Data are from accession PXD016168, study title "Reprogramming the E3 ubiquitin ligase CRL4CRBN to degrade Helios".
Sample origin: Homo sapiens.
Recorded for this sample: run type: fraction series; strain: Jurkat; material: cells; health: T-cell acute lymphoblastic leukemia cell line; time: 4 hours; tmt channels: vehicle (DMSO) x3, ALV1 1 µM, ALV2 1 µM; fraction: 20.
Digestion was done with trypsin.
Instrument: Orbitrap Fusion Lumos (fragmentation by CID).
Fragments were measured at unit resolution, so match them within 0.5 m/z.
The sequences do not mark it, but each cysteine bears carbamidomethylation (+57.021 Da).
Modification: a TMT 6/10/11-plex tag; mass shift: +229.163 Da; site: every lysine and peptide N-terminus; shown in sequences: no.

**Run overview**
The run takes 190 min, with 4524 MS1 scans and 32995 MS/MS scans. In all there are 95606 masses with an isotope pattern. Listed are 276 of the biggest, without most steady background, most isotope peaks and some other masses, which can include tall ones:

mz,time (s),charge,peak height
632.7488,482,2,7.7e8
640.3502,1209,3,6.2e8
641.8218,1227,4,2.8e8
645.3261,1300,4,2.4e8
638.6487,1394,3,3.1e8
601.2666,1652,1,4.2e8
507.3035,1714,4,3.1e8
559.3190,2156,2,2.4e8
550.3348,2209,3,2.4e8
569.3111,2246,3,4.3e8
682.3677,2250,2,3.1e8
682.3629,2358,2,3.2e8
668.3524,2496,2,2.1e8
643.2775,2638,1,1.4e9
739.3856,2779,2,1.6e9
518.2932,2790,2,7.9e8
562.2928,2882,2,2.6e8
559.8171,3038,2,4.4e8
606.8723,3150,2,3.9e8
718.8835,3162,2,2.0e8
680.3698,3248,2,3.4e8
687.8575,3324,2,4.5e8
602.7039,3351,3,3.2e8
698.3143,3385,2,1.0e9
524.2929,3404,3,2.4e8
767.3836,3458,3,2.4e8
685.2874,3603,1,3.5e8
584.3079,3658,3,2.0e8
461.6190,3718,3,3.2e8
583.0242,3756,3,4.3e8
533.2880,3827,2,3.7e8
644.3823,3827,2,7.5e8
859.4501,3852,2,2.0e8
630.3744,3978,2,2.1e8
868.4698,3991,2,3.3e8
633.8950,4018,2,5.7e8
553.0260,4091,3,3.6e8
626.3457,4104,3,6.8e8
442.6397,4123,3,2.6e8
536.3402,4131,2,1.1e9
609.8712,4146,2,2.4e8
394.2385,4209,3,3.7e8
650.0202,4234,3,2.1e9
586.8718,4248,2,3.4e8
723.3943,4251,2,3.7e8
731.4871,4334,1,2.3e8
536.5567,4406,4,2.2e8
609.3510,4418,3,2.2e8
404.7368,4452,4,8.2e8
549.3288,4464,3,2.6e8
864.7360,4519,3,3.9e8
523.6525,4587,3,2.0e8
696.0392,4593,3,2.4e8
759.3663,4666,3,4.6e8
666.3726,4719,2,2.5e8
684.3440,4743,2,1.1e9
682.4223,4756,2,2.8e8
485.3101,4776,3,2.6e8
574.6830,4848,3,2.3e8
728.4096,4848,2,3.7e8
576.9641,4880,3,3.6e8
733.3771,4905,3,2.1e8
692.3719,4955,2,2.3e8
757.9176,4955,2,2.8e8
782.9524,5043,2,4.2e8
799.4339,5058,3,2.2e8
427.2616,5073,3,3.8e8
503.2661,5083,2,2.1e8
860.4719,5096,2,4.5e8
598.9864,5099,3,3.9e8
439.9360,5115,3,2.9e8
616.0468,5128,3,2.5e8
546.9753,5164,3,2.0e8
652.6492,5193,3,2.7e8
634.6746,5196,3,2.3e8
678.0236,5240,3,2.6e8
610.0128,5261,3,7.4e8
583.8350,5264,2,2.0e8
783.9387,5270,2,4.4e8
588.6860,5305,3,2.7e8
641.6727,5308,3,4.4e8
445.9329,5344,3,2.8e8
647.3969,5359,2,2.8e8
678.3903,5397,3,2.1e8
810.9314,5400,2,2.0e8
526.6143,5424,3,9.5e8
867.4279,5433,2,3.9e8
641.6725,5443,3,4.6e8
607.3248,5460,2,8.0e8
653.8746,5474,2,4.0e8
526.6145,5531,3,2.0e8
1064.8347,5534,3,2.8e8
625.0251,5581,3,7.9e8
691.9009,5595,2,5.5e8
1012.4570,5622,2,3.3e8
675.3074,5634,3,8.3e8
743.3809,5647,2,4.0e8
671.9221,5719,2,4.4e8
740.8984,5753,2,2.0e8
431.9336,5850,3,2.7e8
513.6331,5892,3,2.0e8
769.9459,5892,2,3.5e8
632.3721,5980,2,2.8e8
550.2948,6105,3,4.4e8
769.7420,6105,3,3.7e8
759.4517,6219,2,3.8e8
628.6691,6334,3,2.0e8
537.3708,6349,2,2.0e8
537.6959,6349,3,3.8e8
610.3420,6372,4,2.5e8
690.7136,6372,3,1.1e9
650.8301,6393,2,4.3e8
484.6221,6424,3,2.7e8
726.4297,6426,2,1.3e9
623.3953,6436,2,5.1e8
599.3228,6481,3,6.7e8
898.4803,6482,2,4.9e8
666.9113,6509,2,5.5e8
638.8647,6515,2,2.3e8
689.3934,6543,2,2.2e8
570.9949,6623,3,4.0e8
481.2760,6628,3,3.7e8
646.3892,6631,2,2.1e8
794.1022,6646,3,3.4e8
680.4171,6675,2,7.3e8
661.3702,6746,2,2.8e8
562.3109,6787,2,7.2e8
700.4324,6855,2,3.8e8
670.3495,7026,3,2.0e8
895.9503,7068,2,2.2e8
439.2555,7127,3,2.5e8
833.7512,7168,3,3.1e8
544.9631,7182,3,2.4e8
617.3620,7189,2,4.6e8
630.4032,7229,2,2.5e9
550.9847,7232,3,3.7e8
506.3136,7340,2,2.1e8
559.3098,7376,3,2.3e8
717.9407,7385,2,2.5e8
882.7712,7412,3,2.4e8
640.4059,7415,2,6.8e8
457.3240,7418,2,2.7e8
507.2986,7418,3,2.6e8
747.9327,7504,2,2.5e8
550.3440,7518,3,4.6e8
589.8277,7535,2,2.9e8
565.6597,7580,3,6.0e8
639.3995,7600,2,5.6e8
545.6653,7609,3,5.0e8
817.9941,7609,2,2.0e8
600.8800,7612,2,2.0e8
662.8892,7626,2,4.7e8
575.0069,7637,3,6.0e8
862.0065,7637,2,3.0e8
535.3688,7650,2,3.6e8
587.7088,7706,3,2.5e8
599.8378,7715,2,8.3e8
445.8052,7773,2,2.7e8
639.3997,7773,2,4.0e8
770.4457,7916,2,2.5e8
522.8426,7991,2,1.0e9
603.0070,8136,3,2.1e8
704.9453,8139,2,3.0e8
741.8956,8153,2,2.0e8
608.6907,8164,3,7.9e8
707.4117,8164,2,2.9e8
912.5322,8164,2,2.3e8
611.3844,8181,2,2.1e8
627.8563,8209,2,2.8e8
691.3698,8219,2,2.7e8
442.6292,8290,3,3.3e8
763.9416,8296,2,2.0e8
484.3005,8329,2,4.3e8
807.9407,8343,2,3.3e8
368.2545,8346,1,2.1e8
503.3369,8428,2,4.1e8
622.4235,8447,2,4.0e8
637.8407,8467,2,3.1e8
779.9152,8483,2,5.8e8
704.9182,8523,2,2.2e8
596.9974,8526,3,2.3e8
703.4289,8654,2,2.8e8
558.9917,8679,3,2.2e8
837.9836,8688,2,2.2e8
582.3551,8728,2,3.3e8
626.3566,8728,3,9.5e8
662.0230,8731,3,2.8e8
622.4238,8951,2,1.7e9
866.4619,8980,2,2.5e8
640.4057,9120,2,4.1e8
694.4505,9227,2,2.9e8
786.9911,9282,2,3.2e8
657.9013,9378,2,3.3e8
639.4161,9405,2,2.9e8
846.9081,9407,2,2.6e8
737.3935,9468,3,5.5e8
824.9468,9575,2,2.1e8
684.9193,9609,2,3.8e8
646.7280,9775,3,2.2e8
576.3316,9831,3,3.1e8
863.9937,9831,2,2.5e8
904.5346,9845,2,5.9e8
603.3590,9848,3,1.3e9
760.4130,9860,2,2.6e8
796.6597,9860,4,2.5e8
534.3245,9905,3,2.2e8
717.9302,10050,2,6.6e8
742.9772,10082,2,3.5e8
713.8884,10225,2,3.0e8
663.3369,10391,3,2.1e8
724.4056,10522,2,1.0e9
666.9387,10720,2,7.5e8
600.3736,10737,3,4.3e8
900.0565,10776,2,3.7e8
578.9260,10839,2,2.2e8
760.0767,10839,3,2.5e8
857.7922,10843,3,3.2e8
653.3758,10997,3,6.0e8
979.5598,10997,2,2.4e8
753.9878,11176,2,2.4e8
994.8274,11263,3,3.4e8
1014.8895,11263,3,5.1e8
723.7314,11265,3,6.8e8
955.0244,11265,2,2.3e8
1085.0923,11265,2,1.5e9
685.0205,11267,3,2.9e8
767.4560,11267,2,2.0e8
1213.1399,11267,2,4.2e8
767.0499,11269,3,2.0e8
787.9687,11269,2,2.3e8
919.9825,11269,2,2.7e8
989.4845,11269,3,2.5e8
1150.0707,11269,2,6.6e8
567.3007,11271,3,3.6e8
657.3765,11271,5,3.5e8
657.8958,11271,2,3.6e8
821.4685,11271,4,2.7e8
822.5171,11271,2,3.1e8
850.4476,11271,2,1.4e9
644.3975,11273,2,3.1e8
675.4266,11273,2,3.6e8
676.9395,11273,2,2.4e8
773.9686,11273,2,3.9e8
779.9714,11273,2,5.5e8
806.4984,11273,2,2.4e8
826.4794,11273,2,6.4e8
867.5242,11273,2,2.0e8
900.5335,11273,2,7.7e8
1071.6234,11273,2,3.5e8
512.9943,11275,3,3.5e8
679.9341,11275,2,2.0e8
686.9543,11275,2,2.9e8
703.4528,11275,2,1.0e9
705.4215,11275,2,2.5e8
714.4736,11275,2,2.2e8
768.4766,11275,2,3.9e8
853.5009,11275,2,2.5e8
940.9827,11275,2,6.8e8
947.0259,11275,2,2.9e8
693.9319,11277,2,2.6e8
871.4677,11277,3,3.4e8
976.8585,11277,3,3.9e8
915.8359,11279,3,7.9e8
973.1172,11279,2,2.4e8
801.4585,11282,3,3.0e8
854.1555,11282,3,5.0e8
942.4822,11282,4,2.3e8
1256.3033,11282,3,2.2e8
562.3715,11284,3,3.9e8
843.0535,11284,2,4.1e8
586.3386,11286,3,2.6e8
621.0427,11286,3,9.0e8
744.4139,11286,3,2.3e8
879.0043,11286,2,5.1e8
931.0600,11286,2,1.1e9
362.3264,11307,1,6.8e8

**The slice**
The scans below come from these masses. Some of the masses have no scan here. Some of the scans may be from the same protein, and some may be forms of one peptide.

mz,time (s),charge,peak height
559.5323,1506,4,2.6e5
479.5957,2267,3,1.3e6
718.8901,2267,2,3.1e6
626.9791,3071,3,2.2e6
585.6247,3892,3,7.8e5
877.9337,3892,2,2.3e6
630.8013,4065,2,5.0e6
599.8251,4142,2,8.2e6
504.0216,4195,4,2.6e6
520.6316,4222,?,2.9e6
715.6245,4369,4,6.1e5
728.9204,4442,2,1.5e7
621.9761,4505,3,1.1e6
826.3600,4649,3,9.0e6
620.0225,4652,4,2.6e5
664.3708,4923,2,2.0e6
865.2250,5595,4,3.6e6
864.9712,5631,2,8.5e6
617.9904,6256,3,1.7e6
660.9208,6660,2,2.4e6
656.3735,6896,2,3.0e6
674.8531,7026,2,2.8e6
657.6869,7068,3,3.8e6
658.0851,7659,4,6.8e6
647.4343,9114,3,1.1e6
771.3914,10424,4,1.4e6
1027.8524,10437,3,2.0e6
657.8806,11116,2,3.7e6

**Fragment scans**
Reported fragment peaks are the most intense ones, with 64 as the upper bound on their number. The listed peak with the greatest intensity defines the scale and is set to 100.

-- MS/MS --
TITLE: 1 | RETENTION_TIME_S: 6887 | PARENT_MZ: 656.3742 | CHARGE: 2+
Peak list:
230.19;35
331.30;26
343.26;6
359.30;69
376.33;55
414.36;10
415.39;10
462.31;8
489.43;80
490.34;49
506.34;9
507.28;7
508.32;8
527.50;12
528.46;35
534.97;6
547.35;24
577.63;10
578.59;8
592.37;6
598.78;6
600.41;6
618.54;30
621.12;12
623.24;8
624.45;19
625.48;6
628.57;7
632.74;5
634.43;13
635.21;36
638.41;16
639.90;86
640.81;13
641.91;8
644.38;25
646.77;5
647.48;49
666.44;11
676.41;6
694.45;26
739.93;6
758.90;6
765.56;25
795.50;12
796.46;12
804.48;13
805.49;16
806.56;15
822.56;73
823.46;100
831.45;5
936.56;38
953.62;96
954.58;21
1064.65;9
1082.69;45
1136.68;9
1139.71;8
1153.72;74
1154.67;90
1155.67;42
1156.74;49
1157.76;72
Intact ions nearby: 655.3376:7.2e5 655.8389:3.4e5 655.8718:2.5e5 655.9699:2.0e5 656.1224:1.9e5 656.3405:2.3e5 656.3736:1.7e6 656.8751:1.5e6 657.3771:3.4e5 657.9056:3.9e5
Fragment matches:
m/z 823.46: b5
m/z 953.62: y6
m/z 489.43: y2
m/z 822.56: y5
m/z 359.30: b1
m/z 376.33: y1
m/z 647.48: p-H2O^2+
m/z 936.56: b6
m/z 618.54: y3
m/z 694.45: b4
m/z 331.30: a1
m/z 765.56: y4
m/z 547.35: b3
m/z 954.58: y6 isotope
m/z 805.49: b5-H2O
m/z 804.48: y5-H2O
m/z 795.50: a5
m/z 666.44: a4
m/z 462.31: a2
m/z 676.41: b4-H2O
m/z 600.41: y3-H2O
Ranking: {"EMGFELK": "99%"}
Protein: Ubiquitin-associated protein 1 (UBAP1, Q9NZ09)

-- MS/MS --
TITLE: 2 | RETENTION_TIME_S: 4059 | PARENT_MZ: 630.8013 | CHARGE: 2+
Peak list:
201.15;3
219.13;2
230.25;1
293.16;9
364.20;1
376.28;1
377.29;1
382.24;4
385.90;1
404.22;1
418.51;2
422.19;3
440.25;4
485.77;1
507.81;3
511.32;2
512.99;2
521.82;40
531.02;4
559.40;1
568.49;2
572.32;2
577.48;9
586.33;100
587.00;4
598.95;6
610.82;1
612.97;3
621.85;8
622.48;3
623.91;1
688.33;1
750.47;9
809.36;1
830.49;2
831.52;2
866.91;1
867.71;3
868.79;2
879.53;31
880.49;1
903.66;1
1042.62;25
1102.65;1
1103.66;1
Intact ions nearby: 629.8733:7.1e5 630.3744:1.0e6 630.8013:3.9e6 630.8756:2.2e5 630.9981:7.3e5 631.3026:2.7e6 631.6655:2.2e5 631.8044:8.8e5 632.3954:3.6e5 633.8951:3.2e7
Fragment matches:
m/z 879.53: b6
m/z 1042.62: b7
m/z 750.47: b5
m/z 621.85: p-H2O^2+
m/z 382.24: y3
m/z 201.15: y2-H2O
m/z 219.13: y2
m/z 511.32: y4
m/z 880.49: b6 isotope
Ranking: {"FGSTQEYEA": "99%"}
Protein: Multifunctional protein CAD (CAD, P27708)

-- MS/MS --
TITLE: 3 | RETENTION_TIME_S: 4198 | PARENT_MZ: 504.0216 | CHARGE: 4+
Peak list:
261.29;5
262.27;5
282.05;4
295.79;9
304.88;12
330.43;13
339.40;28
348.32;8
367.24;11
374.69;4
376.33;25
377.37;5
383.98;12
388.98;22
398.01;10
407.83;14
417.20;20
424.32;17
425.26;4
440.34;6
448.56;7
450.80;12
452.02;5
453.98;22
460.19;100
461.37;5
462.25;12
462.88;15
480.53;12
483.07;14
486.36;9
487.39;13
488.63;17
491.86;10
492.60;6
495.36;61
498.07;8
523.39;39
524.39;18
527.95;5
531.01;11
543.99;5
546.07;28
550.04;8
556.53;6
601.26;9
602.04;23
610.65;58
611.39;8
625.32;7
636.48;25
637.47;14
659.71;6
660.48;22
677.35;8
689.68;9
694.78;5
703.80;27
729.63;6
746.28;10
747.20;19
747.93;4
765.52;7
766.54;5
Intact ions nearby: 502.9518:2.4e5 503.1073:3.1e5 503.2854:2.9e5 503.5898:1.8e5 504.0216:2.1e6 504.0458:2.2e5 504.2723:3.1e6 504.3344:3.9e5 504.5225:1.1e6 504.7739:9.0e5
Fragment matches:
m/z 460.19: b11^3+
m/z 610.65: y8^2+
m/z 523.39: y2
m/z 546.07: y7^2+
m/z 703.80: y10^2+
m/z 636.48: y3
m/z 376.33: y1
m/z 747.20: y11^2+
m/z 524.39: y2 isotope
m/z 424.32: b2
m/z 637.47: y3 isotope
m/z 462.25: b7^2+
m/z 480.53: y6^2+
m/z 304.88: b4^2+
m/z 367.24: b1
m/z 398.01: b6^2+
m/z 689.68: b11^2+
m/z 348.32: b5^2+
m/z 765.52: y4
m/z 556.53: b9^2+
m/z 527.95: b8^2+
m/z 377.37: y1 isotope
m/z 425.26: b2 isotope
Ranking: {"HGPSSVEMGHELFK": "99%"}
Protein: Protein-lysine N-methyltransferase SMYD4 (SMYD4, Q8IYR2)

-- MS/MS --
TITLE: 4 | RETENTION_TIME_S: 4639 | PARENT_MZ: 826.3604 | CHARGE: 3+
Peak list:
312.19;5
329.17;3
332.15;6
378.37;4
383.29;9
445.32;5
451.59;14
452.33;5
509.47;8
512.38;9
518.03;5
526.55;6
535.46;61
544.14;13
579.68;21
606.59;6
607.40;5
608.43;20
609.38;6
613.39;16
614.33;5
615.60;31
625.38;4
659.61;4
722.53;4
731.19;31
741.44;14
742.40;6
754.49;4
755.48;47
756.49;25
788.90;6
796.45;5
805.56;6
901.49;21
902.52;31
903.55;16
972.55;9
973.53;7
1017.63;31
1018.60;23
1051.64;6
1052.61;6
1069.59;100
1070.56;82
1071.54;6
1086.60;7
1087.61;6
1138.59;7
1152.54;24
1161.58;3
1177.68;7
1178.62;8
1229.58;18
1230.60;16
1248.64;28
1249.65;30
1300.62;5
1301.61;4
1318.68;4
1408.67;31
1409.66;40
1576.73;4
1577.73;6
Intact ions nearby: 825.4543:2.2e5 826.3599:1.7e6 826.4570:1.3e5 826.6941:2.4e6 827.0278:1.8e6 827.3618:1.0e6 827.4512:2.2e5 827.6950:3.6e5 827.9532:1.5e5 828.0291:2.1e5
Fragment matches:
m/z 1069.59: y9
m/z 1070.56: y9 isotope
m/z 535.46: y9^2+
m/z 755.48: b4
m/z 902.52: b5
m/z 731.19: y12^2+
m/z 1408.67: b9
m/z 615.60: y10^2+
m/z 1248.64: b8
m/z 756.49: b4 isotope
m/z 901.49: y7
m/z 608.43: b3
m/z 1229.58: y10
m/z 903.55: b5 isotope
m/z 613.39: y5
m/z 741.44: y6
m/z 383.29: y3
m/z 972.55: y8
m/z 512.38: y4
m/z 509.47: b6^2+
m/z 1177.68: b7
m/z 973.53: y8 isotope
m/z 742.40: y6 isotope
m/z 1052.61: y9-NH3
m/z 1051.64: y9-H2O
m/z 609.38: b3 isotope
m/z 312.19: y2
m/z 614.33: y5 isotope
m/z 445.32: b2
m/z 1300.62: y11
m/z 1301.61: y11 isotope
m/z 1576.73: b11
Ranking: {"SQYFFDCACPACQTEAHR": "99%"}
Protein: Protein-lysine N-methyltransferase SMYD4 (SMYD4, Q8IYR2)

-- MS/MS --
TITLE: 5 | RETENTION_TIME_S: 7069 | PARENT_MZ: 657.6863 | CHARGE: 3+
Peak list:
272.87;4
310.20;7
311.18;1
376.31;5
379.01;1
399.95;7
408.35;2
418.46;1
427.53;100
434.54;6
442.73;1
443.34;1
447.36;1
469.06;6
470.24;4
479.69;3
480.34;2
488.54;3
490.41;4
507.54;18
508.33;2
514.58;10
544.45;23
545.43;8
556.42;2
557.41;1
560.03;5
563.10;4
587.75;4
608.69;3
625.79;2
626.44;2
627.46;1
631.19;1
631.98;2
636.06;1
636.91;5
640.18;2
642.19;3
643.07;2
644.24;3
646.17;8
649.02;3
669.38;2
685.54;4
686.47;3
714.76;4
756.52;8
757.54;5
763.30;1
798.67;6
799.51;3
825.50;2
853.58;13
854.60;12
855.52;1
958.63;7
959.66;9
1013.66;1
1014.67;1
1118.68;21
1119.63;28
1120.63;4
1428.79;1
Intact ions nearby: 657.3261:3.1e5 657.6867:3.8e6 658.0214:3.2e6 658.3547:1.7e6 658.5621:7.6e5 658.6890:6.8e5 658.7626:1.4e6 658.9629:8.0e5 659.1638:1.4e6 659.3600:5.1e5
Fragment matches:
m/z 427.53: y6^2+
m/z 544.45: y3
m/z 1118.68: b7
m/z 507.54: y7^2+
m/z 853.58: y6
m/z 545.43: y3 isotope
m/z 756.52: y5
m/z 958.63: b6
m/z 376.31: y1
m/z 560.03: b7^2+
m/z 685.54: b4
m/z 272.87: y3^2+
m/z 556.42: b3
m/z 1013.66: y7
m/z 443.34: b2
Ranking: {"NVIELCCPPDPAK": "99%"}
Protein: tRNA (uracil-5-)-methyltransferase homolog B (TRMT2B, Q96GJ1)

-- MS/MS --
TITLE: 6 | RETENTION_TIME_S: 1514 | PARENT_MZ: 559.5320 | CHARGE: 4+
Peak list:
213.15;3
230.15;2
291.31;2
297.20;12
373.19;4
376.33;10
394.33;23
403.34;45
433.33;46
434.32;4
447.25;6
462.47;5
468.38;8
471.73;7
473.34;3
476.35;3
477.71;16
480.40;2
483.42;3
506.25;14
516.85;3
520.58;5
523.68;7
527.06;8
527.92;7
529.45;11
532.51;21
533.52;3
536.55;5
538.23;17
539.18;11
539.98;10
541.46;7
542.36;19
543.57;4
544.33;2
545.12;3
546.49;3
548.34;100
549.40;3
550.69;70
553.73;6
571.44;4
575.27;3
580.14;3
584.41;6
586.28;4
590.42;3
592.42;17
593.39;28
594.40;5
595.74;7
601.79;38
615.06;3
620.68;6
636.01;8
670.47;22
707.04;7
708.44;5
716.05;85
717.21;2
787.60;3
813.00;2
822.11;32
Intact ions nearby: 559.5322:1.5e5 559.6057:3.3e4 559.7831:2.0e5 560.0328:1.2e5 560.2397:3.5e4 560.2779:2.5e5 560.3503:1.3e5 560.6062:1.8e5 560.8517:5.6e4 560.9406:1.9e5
Fragment matches:
m/z 548.34: b12^3+
m/z 716.05: b10^2+
m/z 433.33: y2
m/z 403.34: y5^2+
m/z 601.79: b13^3+
m/z 822.11: b12^2+
m/z 593.39: y3
m/z 592.42: b8^2+
m/z 477.71: b10^3+
m/z 297.20: y3^2+
m/z 376.33: y1
m/z 527.06: y7^2+
m/z 636.01: b9^2+
m/z 708.44: y4
m/z 594.40: y3 isotope
m/z 434.32: y2 isotope
m/z 480.40: b2
Ranking: {"IHTGERPYSCPDCGK": "99%"}
Protein: Zinc finger protein 574 (ZNF574, Q6ZN55)

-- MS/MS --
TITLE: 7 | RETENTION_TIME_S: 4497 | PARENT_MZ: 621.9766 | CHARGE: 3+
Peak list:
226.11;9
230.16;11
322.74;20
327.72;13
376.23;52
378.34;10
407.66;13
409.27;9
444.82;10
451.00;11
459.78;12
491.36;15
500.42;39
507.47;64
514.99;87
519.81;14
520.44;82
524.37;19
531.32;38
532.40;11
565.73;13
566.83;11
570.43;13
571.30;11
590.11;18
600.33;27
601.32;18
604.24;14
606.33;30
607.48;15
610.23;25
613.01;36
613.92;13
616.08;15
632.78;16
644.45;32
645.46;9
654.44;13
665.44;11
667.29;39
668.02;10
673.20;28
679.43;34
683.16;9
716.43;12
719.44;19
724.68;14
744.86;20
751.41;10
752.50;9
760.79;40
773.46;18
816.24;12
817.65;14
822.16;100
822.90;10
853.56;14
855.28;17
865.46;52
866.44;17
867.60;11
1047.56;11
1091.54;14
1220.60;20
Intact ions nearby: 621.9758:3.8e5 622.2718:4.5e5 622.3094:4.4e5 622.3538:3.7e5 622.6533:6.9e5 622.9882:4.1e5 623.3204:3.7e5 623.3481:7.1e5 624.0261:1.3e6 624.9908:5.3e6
Fragment matches:
m/z 507.47: y2
m/z 376.23: y1
m/z 865.46: b5
m/z 500.42: y6^2+
m/z 667.29: y9^2+
m/z 531.32: b2
m/z 679.43: b9^2+
m/z 644.45: y3
m/z 322.74: y3^2+
m/z 1220.60: b8
m/z 744.86: b10^2+
m/z 773.46: y4
m/z 866.44: b5 isotope
m/z 616.08: p-H2O^3+
m/z 1091.54: b7
m/z 570.43: b3-H2O
m/z 532.40: b2 isotope
m/z 751.41: b4
m/z 645.46: y3 isotope
Ranking: {"WN(deam)GYNPEEHMK": "98%"}
Protein: Pre-mRNA-splicing factor SLU7 (SLU7, O95391)

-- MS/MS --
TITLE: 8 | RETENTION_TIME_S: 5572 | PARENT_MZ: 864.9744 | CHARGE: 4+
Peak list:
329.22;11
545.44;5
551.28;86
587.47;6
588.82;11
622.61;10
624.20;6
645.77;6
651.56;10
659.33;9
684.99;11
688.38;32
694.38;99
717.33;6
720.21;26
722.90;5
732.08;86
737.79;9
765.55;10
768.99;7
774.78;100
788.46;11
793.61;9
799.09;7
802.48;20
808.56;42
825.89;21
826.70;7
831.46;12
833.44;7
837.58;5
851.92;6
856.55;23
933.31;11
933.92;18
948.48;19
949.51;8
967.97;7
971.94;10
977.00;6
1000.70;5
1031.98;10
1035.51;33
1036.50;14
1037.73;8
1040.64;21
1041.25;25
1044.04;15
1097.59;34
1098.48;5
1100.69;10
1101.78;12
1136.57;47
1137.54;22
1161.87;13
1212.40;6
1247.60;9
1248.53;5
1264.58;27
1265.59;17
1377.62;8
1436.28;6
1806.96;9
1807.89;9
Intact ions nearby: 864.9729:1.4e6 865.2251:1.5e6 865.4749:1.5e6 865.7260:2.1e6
Fragment matches:
m/z 774.78: b15^3+
m/z 694.38: b13^3+
m/z 732.08: b14^3+
m/z 1136.57: y10
m/z 808.56: b16^3+
m/z 1097.59: b14^2+
m/z 1035.51: y9
m/z 1264.58: y11
m/z 720.21: b7^2+
m/z 1137.54: y10 isotope
m/z 825.89: y20^3+ or b9^2+
m/z 1040.64: b13^2+
m/z 948.48: y8
m/z 1265.59: y11 isotope
m/z 1044.04: b22^3+
m/z 1036.50: y9 isotope
m/z 329.22: y3
m/z 788.46: y7
m/z 933.31: b11^2+
m/z 651.56: b12^3+
m/z 1031.98: b13-H2O^2+
m/z 971.94: b20^3+
m/z 659.33: y6
m/z 1247.60: y11-NH3
m/z 1807.89: y16 isotope
m/z 1806.96: y16
m/z 949.51: y8 isotope
m/z 1377.62: y12
m/z 977.00: b12^2+
m/z 587.47: b1
m/z 1000.70: b21^3+
m/z 545.44: y5
m/z 1248.53: y11-NH3 isotope
Ranking: {"KPIGQVKPDLTSQIQTSCENSEGPR": "99%"}
Protein: Centrosome and spindle pole-associated protein 1 (CSPP1, Q1MSJ5)

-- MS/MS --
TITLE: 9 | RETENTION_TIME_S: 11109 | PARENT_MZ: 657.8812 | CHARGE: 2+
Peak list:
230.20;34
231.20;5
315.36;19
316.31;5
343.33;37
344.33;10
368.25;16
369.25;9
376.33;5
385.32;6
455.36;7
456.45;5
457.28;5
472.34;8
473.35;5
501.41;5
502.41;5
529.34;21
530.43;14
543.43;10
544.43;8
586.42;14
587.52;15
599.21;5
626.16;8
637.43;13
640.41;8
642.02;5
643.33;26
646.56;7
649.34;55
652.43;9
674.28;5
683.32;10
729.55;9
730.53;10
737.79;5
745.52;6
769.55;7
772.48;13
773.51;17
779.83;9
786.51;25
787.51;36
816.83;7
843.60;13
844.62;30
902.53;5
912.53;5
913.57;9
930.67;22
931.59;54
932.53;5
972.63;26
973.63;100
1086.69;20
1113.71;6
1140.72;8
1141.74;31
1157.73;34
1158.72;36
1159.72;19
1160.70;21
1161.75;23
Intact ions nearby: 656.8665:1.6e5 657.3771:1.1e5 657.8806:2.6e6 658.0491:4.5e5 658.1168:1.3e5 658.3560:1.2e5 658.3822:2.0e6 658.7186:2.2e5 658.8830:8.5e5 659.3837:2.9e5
Fragment matches:
m/z 649.34: p-H2O^2+
m/z 343.33: b1
m/z 972.63: y8
m/z 786.51: y7
m/z 930.67: b6
m/z 529.34: b2
m/z 315.36: a1
m/z 368.25: y3-NH3
m/z 586.42: b3
m/z 843.60: b5
m/z 772.48: b4
m/z 543.43: y5
m/z 729.55: y6
m/z 1140.72: b8
m/z 472.34: y4
m/z 769.55: y7-NH3
m/z 455.36: y4-NH3
m/z 385.32: y3
m/z 902.53: a6
m/z 501.41: a2
m/z 912.53: b6-H2O
Ranking: {"LWGWASPLR": "99%"}
Protein: Activating signal cointegrator 1 complex subunit 3 (ASCC3, Q8N3C0)

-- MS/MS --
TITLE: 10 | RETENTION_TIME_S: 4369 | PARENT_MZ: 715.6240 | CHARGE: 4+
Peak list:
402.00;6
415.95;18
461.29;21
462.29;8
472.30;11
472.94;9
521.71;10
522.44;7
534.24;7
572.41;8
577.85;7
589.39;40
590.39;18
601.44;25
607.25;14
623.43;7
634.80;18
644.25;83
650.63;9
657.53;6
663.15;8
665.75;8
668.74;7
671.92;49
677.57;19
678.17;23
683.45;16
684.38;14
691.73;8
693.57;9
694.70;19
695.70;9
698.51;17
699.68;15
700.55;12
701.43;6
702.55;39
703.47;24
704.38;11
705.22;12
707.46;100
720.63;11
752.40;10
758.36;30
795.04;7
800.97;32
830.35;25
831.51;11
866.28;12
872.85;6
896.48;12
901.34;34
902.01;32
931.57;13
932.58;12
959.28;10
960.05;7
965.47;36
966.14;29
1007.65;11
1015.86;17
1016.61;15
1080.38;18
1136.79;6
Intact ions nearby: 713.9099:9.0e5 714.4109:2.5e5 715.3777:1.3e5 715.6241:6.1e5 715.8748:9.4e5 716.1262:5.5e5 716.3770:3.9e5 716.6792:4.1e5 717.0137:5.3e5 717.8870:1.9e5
Fragment matches:
m/z 589.39: y5
m/z 702.55: y6
m/z 965.47: b15^2+
m/z 901.34: b14^2+
m/z 830.35: y7 or b5
m/z 461.29: y4
m/z 677.57: y18^3+ or b16^3+
m/z 590.39: y5 isotope
m/z 415.95: b5^2+ or y7^2+
m/z 1015.86: y18^2+ or b16^2+
m/z 931.57: y8
m/z 472.30: b6^2+
m/z 959.28: y17^2+
m/z 693.57: b4
m/z 650.63: b9^2+
m/z 462.29: y4 isotope
Ranking: {"QFTSHLVTRPSDMAQTQLQSQAR": "99%"}
Protein: Chromodomain-helicase-DNA-binding protein 9 (CHD9, Q3L8U1)

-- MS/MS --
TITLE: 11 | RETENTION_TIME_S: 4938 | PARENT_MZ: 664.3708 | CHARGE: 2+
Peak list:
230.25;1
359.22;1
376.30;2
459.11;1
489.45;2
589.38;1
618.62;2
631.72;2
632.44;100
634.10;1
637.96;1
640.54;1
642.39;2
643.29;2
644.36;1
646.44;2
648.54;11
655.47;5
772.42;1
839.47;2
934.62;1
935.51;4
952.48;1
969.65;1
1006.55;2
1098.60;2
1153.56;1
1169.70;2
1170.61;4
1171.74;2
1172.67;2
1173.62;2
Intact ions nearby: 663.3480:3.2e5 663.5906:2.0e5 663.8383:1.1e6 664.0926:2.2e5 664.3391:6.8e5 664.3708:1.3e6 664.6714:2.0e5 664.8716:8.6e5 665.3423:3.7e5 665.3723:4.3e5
Against scan 1, the neutral mass is about 15.99 Da heavier. The peaks in common include scan 1's y1, y2 and y3. Shifted by that mass: scan 1's b5 to 839.47.
Fragment matches:
m/z 655.47: p-H2O^2+
m/z 935.51: b6-NH3
m/z 489.45: y2
m/z 618.62: y3
m/z 376.30: y1
m/z 839.47: b5
Ranking: {"EM(ox)GFELK": "90%"}
Protein: Ubiquitin-associated protein 1 (UBAP1, Q9NZ09)

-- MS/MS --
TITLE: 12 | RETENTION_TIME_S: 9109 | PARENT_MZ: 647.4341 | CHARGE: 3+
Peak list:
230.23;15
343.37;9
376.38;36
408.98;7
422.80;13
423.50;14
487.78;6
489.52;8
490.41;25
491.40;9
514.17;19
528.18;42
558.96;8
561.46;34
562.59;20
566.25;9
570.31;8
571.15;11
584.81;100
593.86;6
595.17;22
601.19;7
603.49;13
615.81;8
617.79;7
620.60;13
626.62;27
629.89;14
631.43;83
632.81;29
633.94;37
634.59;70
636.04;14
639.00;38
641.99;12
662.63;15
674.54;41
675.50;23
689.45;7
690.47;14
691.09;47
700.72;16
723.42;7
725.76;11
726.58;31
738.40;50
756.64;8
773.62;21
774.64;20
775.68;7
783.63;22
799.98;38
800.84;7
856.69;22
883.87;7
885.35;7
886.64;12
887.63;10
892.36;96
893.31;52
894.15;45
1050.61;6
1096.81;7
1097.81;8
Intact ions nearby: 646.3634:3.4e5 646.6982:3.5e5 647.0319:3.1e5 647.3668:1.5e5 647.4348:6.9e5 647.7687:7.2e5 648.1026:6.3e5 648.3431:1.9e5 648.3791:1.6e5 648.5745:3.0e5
Fragment matches:
m/z 584.81: b7^2+
m/z 528.18: b6^2+
m/z 674.54: y4
m/z 799.98: y11^2+
m/z 633.94: b8^2+
m/z 376.38: y1
m/z 561.46: y3
m/z 490.41: y2
m/z 675.50: y4 isotope
m/z 773.62: y5
m/z 690.47: b9^2+
m/z 422.80: b4^2+
m/z 886.64: y6
m/z 343.37: b1
m/z 491.40: y2 isotope
m/z 1096.81: y8
Ranking: {"ISGKPILVLANK": "99%"}
Protein: ADP-ribosylation factor-like protein 13B (ARL13B, Q3SXY8)

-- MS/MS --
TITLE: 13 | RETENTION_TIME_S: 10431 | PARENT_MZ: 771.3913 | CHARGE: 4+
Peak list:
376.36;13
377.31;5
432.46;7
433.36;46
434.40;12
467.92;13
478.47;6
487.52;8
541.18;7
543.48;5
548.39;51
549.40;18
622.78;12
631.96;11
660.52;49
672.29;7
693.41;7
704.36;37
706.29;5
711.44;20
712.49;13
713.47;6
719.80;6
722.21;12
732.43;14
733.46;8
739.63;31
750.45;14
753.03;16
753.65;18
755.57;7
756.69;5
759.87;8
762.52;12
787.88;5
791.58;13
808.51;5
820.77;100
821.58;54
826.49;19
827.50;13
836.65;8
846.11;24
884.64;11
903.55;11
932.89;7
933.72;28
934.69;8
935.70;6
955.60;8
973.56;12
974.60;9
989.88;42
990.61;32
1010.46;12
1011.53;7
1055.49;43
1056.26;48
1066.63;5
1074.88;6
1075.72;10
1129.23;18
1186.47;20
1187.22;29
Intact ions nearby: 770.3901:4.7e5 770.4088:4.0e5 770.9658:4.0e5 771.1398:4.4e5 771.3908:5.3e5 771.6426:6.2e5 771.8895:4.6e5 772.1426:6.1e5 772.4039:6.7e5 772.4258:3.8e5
Fragment matches:
m/z 820.77: b13^2+
m/z 548.39: y3
m/z 433.36: y2
m/z 1055.49: b17^2+
m/z 989.88: b16^2+
m/z 1186.47: b19^2+
m/z 711.44: y4
m/z 826.49: y5
m/z 549.40: y3 isotope
m/z 750.45: b5
m/z 732.43: b5-H2O
m/z 827.50: y5 isotope
m/z 376.36: y1
m/z 467.92: b7^2+
m/z 434.40: y2 isotope
m/z 973.56: y6
m/z 722.21: y10^2+
m/z 974.60: y6 isotope
m/z 955.60: y6-H2O
m/z 487.52: y6^2+
m/z 693.41: y4-H2O
m/z 478.47: b2
m/z 808.51: y5-H2O
m/z 377.31: b1
Ranking: {"FTGTNIAPDEHVQPQLMFDYDGK with an M+1 precursor": "85%", "FTGTNIAPDEHVQ(deam)PQLMFDYDGK": "10%", "FTGTNIAPDEHVQPQ(deam)LMFDYDGK": "5%"}
Either deamidation, or the instrument picked a heavier isotope.
Protein: Pre-mRNA-splicing factor SLU7 (SLU7, O95391)

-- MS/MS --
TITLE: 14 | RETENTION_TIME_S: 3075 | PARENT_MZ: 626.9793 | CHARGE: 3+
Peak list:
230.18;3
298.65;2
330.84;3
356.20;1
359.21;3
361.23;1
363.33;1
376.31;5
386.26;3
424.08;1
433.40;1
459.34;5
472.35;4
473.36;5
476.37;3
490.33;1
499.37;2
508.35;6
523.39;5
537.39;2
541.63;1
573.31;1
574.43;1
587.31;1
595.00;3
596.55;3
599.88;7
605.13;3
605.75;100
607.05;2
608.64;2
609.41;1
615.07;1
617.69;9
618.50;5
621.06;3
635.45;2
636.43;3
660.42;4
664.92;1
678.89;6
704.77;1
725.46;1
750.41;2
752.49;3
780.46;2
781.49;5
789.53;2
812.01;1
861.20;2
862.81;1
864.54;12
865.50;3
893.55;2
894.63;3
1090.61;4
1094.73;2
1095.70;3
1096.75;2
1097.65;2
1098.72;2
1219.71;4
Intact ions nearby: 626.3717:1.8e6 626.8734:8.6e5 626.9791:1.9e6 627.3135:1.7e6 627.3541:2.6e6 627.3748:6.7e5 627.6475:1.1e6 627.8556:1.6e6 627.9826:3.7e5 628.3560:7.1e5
Against scan 7, the neutral mass is about 15.01 Da heavier. The peaks in common include that scan's y1. Shifted by that mass, divided by the ion's charge: that scan's b10^2+ to 752.49, y6^2+ to 508.35.
Fragment matches:
m/z 864.54: b5
m/z 508.35: y6^2+
m/z 678.89: b9^2+
m/z 376.31: y1
m/z 523.39: y2
m/z 472.35: b6-H2O^2+
m/z 1219.71: b8
m/z 660.42: y3
m/z 1090.61: b7
m/z 330.84: y3^2+
m/z 752.49: b10^2+
m/z 865.50: b5 isotope
m/z 750.41: b4
Ranking: {"WNGYNPEEHM(ox)K": "99%"}
Protein: Pre-mRNA-splicing factor SLU7 (SLU7, O95391)

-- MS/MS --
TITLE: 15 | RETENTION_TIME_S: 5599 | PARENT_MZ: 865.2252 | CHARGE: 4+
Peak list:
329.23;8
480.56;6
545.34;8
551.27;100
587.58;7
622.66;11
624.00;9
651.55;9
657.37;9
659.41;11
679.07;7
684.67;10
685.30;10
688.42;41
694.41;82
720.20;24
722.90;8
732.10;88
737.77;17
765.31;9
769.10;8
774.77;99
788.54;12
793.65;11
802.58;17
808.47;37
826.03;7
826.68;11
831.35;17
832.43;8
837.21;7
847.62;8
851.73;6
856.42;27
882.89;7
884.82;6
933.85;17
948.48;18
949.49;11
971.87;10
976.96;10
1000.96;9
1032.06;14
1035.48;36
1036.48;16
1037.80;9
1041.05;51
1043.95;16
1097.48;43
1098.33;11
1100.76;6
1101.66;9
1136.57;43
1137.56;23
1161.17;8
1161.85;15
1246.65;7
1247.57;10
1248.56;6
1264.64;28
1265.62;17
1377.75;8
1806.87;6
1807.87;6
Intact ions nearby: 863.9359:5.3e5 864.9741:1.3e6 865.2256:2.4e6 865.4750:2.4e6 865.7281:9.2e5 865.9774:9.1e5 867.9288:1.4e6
Fragment matches:
m/z 774.77: b15^3+
m/z 732.10: b14^3+
m/z 694.41: b13^3+
m/z 1041.05: b13^2+
m/z 1097.48: b14^2+
m/z 1136.57: y10
m/z 808.47: b16^3+
m/z 1035.48: y9
m/z 1264.64: y11
m/z 720.20: b7^2+
m/z 1137.56: y10 isotope
m/z 948.48: y8
m/z 1265.62: y11 isotope
m/z 1036.48: y9 isotope
m/z 1043.95: b22^3+
m/z 788.54: y7
m/z 949.49: y8 isotope
m/z 659.41: y6
m/z 971.87: b20^3+
m/z 976.96: b12^2+
m/z 684.67: b2
m/z 1247.57: y11-NH3
m/z 651.55: b12^3+
m/z 1000.96: b21^3+ or y18-H2O^2+
m/z 329.23: y3
m/z 1161.17: b15^2+
m/z 1377.75: y12
m/z 847.62: y15^2+
m/z 545.34: y5
m/z 837.21: b17^3+
m/z 587.58: b1
m/z 882.89: b10^2+
m/z 1807.87: y16 isotope
m/z 1248.56: y11-NH3 isotope
m/z 1806.87: y16
Ranking: {"KPIGQVKPDLTSQIQTSCENSEGPR with an M+1 precursor": "90%", "KPIGQ(deam)VKPDLTSQIQTSCENSEGPR": "5%"}
Either deamidation, or the instrument picked a heavier isotope.
Protein: Centrosome and spindle pole-associated protein 1 (CSPP1, Q1MSJ5)

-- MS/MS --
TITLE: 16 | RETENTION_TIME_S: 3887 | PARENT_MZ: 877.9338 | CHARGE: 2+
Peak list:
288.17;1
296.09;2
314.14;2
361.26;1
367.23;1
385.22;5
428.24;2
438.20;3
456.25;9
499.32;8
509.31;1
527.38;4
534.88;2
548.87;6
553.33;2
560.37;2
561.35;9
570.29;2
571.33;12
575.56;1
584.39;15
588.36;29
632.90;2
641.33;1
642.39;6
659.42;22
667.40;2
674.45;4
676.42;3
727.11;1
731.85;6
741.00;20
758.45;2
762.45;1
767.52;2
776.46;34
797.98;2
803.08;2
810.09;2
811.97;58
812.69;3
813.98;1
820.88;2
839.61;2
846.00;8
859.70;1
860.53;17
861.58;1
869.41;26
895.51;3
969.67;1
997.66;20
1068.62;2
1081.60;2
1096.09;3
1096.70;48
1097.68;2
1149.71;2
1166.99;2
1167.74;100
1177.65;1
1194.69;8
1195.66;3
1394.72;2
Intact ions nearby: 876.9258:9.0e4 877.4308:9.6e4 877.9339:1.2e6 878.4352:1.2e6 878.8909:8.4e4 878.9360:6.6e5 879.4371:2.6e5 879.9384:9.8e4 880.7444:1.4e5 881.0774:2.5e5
Fragment matches:
m/z 1167.74: b9
m/z 811.97: b14^2+
m/z 1096.70: b8
m/z 776.46: b13^2+
m/z 588.36: y6
m/z 659.42: y7
m/z 997.66: b7
m/z 741.00: b12^2+
m/z 860.53: b6
m/z 584.39: b9^2+
m/z 571.33: y6-NH3
m/z 561.35: b3
m/z 499.32: b7^2+
m/z 1194.69: y12
m/z 642.39: y7-NH3
m/z 548.87: b8^2+
m/z 674.45: b4
m/z 895.51: y9
m/z 676.42: b11^2+
m/z 1195.66: y12 isotope
m/z 1068.62: a8
m/z 758.45: y8
m/z 1097.68: b8 isotope
m/z 1149.71: b9-H2O
m/z 861.58: b6 isotope
Ranking: {"MAEIGEHVAPSEAAN": "99%"}
Protein: Multifunctional protein CAD (CAD, P27708)

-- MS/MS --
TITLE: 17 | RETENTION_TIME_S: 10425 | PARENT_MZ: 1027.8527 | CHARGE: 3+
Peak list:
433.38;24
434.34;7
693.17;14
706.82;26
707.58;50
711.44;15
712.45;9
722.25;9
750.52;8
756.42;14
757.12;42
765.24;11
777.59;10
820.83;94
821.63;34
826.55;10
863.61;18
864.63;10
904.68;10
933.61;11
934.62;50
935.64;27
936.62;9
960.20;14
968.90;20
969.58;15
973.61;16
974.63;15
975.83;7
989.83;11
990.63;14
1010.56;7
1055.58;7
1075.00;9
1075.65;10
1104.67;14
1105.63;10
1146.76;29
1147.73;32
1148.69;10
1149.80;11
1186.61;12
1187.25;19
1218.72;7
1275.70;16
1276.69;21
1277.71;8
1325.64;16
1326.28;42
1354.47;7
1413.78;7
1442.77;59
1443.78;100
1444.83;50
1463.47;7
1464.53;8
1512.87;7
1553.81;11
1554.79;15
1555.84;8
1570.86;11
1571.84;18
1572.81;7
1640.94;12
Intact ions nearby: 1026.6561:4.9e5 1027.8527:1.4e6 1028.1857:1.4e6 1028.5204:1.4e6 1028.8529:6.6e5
Fragment matches:
m/z 820.83: b13^2+
m/z 1442.77: y10
m/z 934.62: b7
m/z 1146.76: b9
m/z 935.64: b7 isotope
m/z 706.82: b11^2+
m/z 433.38: y2
m/z 968.90: y14^2+
m/z 863.61: b6
m/z 973.61: y6
m/z 1275.70: b10
m/z 711.44: y4
m/z 756.42: b12^2+
m/z 1104.67: y7
m/z 989.83: b16^2+
m/z 1570.86: y11
m/z 1553.81: y11-NH3
m/z 864.63: b6 isotope
m/z 1105.63: y7 isotope
m/z 826.55: y5
m/z 1075.00: y16^2+
m/z 712.45: y4 isotope
m/z 750.52: b5
m/z 434.34: y2 isotope
Ranking: {"FTGTNIAPDEHVQPQLMFDYDGK": "99%"}
Protein: Pre-mRNA-splicing factor SLU7 (SLU7, O95391)

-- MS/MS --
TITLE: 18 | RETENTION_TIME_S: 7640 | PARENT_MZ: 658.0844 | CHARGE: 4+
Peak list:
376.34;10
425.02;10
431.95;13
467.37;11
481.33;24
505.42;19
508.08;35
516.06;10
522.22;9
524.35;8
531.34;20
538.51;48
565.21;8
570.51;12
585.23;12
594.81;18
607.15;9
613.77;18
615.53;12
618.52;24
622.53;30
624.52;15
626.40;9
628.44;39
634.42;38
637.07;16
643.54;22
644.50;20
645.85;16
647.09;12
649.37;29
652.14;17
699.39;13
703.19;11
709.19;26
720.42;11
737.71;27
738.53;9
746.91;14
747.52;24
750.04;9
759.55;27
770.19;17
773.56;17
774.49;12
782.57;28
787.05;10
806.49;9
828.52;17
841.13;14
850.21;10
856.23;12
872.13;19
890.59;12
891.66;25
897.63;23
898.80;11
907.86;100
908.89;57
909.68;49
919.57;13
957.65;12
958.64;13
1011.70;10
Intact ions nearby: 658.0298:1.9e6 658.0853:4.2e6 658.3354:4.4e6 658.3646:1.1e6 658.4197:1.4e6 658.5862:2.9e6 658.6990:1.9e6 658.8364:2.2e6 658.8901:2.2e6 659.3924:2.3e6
Fragment matches:
m/z 628.44: b15^3+
m/z 634.42: y3
m/z 782.57: y12^2+
m/z 759.55: b5
m/z 891.66: b14^2+
m/z 747.52: y4
m/z 531.34: b3
m/z 505.42: y2
m/z 645.85: y9^2+
m/z 746.91: y11^2+
m/z 919.57: b6
m/z 856.23: y13^2+
m/z 376.34: y1
Ranking: {"MAVIDCFASDHAPHTLEEK": "99%"}
Protein: Multifunctional protein CAD (CAD, P27708)

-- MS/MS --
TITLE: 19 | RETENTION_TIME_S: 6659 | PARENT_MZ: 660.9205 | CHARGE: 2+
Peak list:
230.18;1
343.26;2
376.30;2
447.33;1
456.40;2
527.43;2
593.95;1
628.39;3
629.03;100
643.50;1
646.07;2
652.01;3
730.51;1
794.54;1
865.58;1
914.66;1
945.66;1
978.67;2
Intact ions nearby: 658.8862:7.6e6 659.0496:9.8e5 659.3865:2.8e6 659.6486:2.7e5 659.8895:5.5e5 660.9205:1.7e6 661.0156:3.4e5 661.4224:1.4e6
Fragment matches:
m/z 652.01: p-H2O^2+
m/z 456.40: b2
m/z 376.30: y1
m/z 527.43: b3
m/z 447.33: y2
m/z 945.66: b7
Ranking: {"LLASM(ox)LAK": "90%"}
Protein: Phosphoribosyl pyrophosphate synthase-associated protein 1 (PRPSAP1, Q14558)

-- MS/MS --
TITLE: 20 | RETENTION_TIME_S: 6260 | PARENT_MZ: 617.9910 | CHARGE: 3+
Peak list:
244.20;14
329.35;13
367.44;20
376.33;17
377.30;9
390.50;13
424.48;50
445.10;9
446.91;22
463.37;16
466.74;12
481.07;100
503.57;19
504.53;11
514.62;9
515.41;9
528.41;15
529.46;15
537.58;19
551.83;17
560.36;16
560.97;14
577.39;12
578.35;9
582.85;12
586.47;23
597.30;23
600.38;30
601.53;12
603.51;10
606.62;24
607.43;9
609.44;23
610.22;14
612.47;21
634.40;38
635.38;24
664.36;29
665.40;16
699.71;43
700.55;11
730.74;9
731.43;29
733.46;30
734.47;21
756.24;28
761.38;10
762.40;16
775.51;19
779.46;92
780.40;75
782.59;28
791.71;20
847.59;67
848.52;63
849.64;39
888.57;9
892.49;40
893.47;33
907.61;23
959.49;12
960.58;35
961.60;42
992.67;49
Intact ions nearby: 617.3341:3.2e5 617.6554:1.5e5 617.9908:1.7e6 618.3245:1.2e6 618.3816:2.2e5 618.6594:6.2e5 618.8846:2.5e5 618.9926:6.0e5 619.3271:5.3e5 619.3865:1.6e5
Fragment matches:
m/z 779.46: y7
m/z 847.59: b5
m/z 892.49: y8
m/z 634.40: b3
m/z 960.58: b6
m/z 733.46: b4
m/z 664.36: y6
m/z 446.91: y8^2+
m/z 537.58: b7^2+
m/z 503.57: y9^2+
m/z 762.40: y7-NH3
m/z 665.40: y6 isotope
m/z 463.37: y4
m/z 390.50: y7^2+
m/z 577.39: y5
Ranking: {"FEQVNLLDSNAVHH": "99%"}
Protein: Methionine adenosyltransferase 2 subunit beta (MAT2B, Q9NZL9)

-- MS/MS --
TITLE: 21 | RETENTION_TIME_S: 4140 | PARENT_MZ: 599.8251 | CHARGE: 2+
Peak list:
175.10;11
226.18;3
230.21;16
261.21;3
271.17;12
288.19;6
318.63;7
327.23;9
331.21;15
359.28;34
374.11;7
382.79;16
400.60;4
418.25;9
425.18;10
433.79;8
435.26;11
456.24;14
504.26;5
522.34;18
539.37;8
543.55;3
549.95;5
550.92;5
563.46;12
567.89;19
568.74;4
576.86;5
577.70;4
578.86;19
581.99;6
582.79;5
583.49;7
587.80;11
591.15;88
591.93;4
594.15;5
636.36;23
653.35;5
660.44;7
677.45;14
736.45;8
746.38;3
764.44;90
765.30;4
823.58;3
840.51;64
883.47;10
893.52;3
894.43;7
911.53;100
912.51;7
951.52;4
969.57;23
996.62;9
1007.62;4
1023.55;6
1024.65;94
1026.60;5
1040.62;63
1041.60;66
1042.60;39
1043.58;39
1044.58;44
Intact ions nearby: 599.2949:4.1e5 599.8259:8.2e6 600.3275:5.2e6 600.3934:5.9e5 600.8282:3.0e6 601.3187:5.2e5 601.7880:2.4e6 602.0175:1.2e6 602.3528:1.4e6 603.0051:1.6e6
Fragment matches:
m/z 911.53: b5
m/z 1024.65: b6
m/z 764.44: b4
m/z 591.15: p-H2O^2+
m/z 840.51: y6
m/z 359.28: b1
m/z 636.36: b3
m/z 522.34: b2
m/z 331.21: a1
m/z 677.45: y5
m/z 563.46: y4
m/z 271.17: y2-NH3
m/z 435.26: y3
m/z 175.10: y1
m/z 883.47: a5
m/z 418.25: y3-NH3
m/z 996.62: a6
m/z 736.45: a4
m/z 660.44: y5-NH3
m/z 894.43: b5-NH3
m/z 912.51: b5 isotope
m/z 288.19: y2
m/z 504.26: b2-H2O
m/z 765.30: b4 isotope
m/z 1007.62: b6-NH3
m/z 746.38: b4-H2O
m/z 893.52: b5-H2O
Ranking: {"EYNQFLR": "99%"}
Protein: Centrosome and spindle pole-associated protein 1 (CSPP1, Q1MSJ5)

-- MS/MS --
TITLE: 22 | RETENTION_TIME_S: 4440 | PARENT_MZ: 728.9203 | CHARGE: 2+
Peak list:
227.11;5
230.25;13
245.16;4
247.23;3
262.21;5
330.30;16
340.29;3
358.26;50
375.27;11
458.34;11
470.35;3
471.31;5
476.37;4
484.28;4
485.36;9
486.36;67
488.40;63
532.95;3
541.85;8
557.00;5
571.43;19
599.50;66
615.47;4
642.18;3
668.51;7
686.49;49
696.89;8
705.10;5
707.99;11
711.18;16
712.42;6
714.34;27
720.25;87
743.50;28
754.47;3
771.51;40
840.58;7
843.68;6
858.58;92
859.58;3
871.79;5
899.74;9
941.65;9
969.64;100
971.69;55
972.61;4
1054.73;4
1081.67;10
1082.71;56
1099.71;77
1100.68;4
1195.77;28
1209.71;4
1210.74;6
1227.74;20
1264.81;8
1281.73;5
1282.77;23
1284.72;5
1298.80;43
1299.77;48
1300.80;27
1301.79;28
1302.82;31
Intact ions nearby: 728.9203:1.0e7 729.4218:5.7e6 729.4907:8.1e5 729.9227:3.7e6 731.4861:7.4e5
Fragment matches:
m/z 969.64: b7
m/z 858.58: y8
m/z 720.25: p-H2O^2+
m/z 1099.71: y10
m/z 486.36: b2
m/z 599.50: b3
m/z 488.40: y4
m/z 1082.71: b8
m/z 971.69: y9
m/z 358.26: b1
m/z 686.49: b4
m/z 771.51: y7
m/z 1195.77: b9
m/z 743.50: b5
m/z 714.34: y6
m/z 1282.77: b10
m/z 571.43: a3
m/z 330.30: a1
m/z 375.27: y3
m/z 458.34: a2
m/z 1081.67: y10-H2O
m/z 941.65: a7
m/z 1264.81: b10-H2O
m/z 668.51: b4-H2O
m/z 471.31: y4-NH3
m/z 262.21: y2
m/z 1100.68: y10 isotope
m/z 972.61: y9 isotope
m/z 245.16: y2-NH3
m/z 1054.73: a8
m/z 859.58: y8 isotope
m/z 754.47: y7-NH3
m/z 470.35: y4-H2O
Ranking: {"QQISGPELLSR": "99%"}
Protein: E3 ubiquitin-protein ligase RLIM (RLIM, Q9NVW2)

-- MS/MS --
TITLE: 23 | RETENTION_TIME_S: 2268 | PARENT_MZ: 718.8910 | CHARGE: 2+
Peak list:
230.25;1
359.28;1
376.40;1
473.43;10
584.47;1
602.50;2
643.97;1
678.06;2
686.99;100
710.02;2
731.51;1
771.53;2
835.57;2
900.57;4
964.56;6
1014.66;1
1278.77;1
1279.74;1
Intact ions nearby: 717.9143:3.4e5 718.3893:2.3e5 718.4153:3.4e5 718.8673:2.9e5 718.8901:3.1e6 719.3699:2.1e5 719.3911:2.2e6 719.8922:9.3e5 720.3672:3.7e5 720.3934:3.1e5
Fragment matches:
m/z 473.43: y2
m/z 964.56: b6
m/z 710.02: p-H2O^2+
m/z 835.57: b5
m/z 602.50: y3
m/z 376.40: y1
m/z 584.47: y3-H2O
Ranking: {"EM(ox)SLEEPK": "90%"}
Protein: Pre-mRNA-splicing factor SLU7 (SLU7, O95391)

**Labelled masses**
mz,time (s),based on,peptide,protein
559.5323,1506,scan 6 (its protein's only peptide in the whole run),IHTGERPYSCPDCGK,ZNF574 (rests on one peptide)
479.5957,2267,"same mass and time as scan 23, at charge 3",EM(ox)SLEEPK,SLU7
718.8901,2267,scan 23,EM(ox)SLEEPK,SLU7
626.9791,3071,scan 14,WNGYNPEEHM(ox)K,SLU7
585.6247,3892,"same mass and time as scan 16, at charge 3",MAEIGEHVAPSEAAN,CAD
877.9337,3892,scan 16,MAEIGEHVAPSEAAN,CAD
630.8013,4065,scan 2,FGSTQEYEA,CAD
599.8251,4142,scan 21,EYNQFLR,CSPP1
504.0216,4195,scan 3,HGPSSVEMGHELFK,SMYD4
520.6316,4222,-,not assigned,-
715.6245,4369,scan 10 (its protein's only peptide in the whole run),QFTSHLVTRPSDMAQTQLQSQAR,CHD9 (rests on one peptide)
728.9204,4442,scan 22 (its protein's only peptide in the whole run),QQISGPELLSR,RLIM (rests on one peptide)
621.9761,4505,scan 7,WN(deam)GYNPEEHMK,SLU7
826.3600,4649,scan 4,SQYFFDCACPACQTEAHR,SMYD4
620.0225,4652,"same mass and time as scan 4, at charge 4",SQYFFDCACPACQTEAHR,SMYD4
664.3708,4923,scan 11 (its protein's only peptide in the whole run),EM(ox)GFELK,UBAP1 (rests on one peptide)
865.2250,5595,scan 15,KPIGQVKPDLTSQIQTSCENSEGPR with an M+1 precursor,CSPP1
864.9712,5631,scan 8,KPIGQVKPDLTSQIQTSCENSEGPR,CSPP1
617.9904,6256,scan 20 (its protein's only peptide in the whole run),FEQVNLLDSNAVHH,MAT2B (rests on one peptide)
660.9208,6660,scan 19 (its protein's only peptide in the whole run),LLASM(ox)LAK,PRPSAP1 (rests on one peptide)
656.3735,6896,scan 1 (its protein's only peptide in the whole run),EMGFELK,UBAP1 (rests on one peptide)
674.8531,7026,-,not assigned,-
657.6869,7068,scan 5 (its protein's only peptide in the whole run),NVIELCCPPDPAK,TRMT2B (rests on one peptide)
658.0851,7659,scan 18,MAVIDCFASDHAPHTLEEK,CAD
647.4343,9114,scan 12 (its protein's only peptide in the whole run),ISGKPILVLANK,ARL13B (rests on one peptide)
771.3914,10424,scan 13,FTGTNIAPDEHVQPQLMFDYDGK with an M+1 precursor,SLU7
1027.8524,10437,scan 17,FTGTNIAPDEHVQPQLMFDYDGK,SLU7
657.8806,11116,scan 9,LWGWASPLR,ASCC3

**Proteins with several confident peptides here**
- Scans 2, 16 and 18: 3 peptides of Multifunctional protein CAD (CAD, P27708). These scans cover residues 522-536, 1677-1695 and 2152-2160 of its 2225 residues.
- Scans 3 and 4: 2 peptides of Protein-lysine N-methyltransferase SMYD4 (SMYD4, Q8IYR2). These scans cover residues 591-608 and 733-746 of its 804 residues.
- Scans 7, 13, 14, 17 and 23: 3 peptides of Pre-mRNA-splicing factor SLU7 (SLU7, O95391). These scans cover residues 19-26, 144-166 and 170-180 of its 586 residues.
- Scans 8, 15 and 21: 2 peptides of Centrosome and spindle pole-associated protein 1 (CSPP1, Q1MSJ5). These scans cover residues 182-188 and 213-237 of its 1256 residues.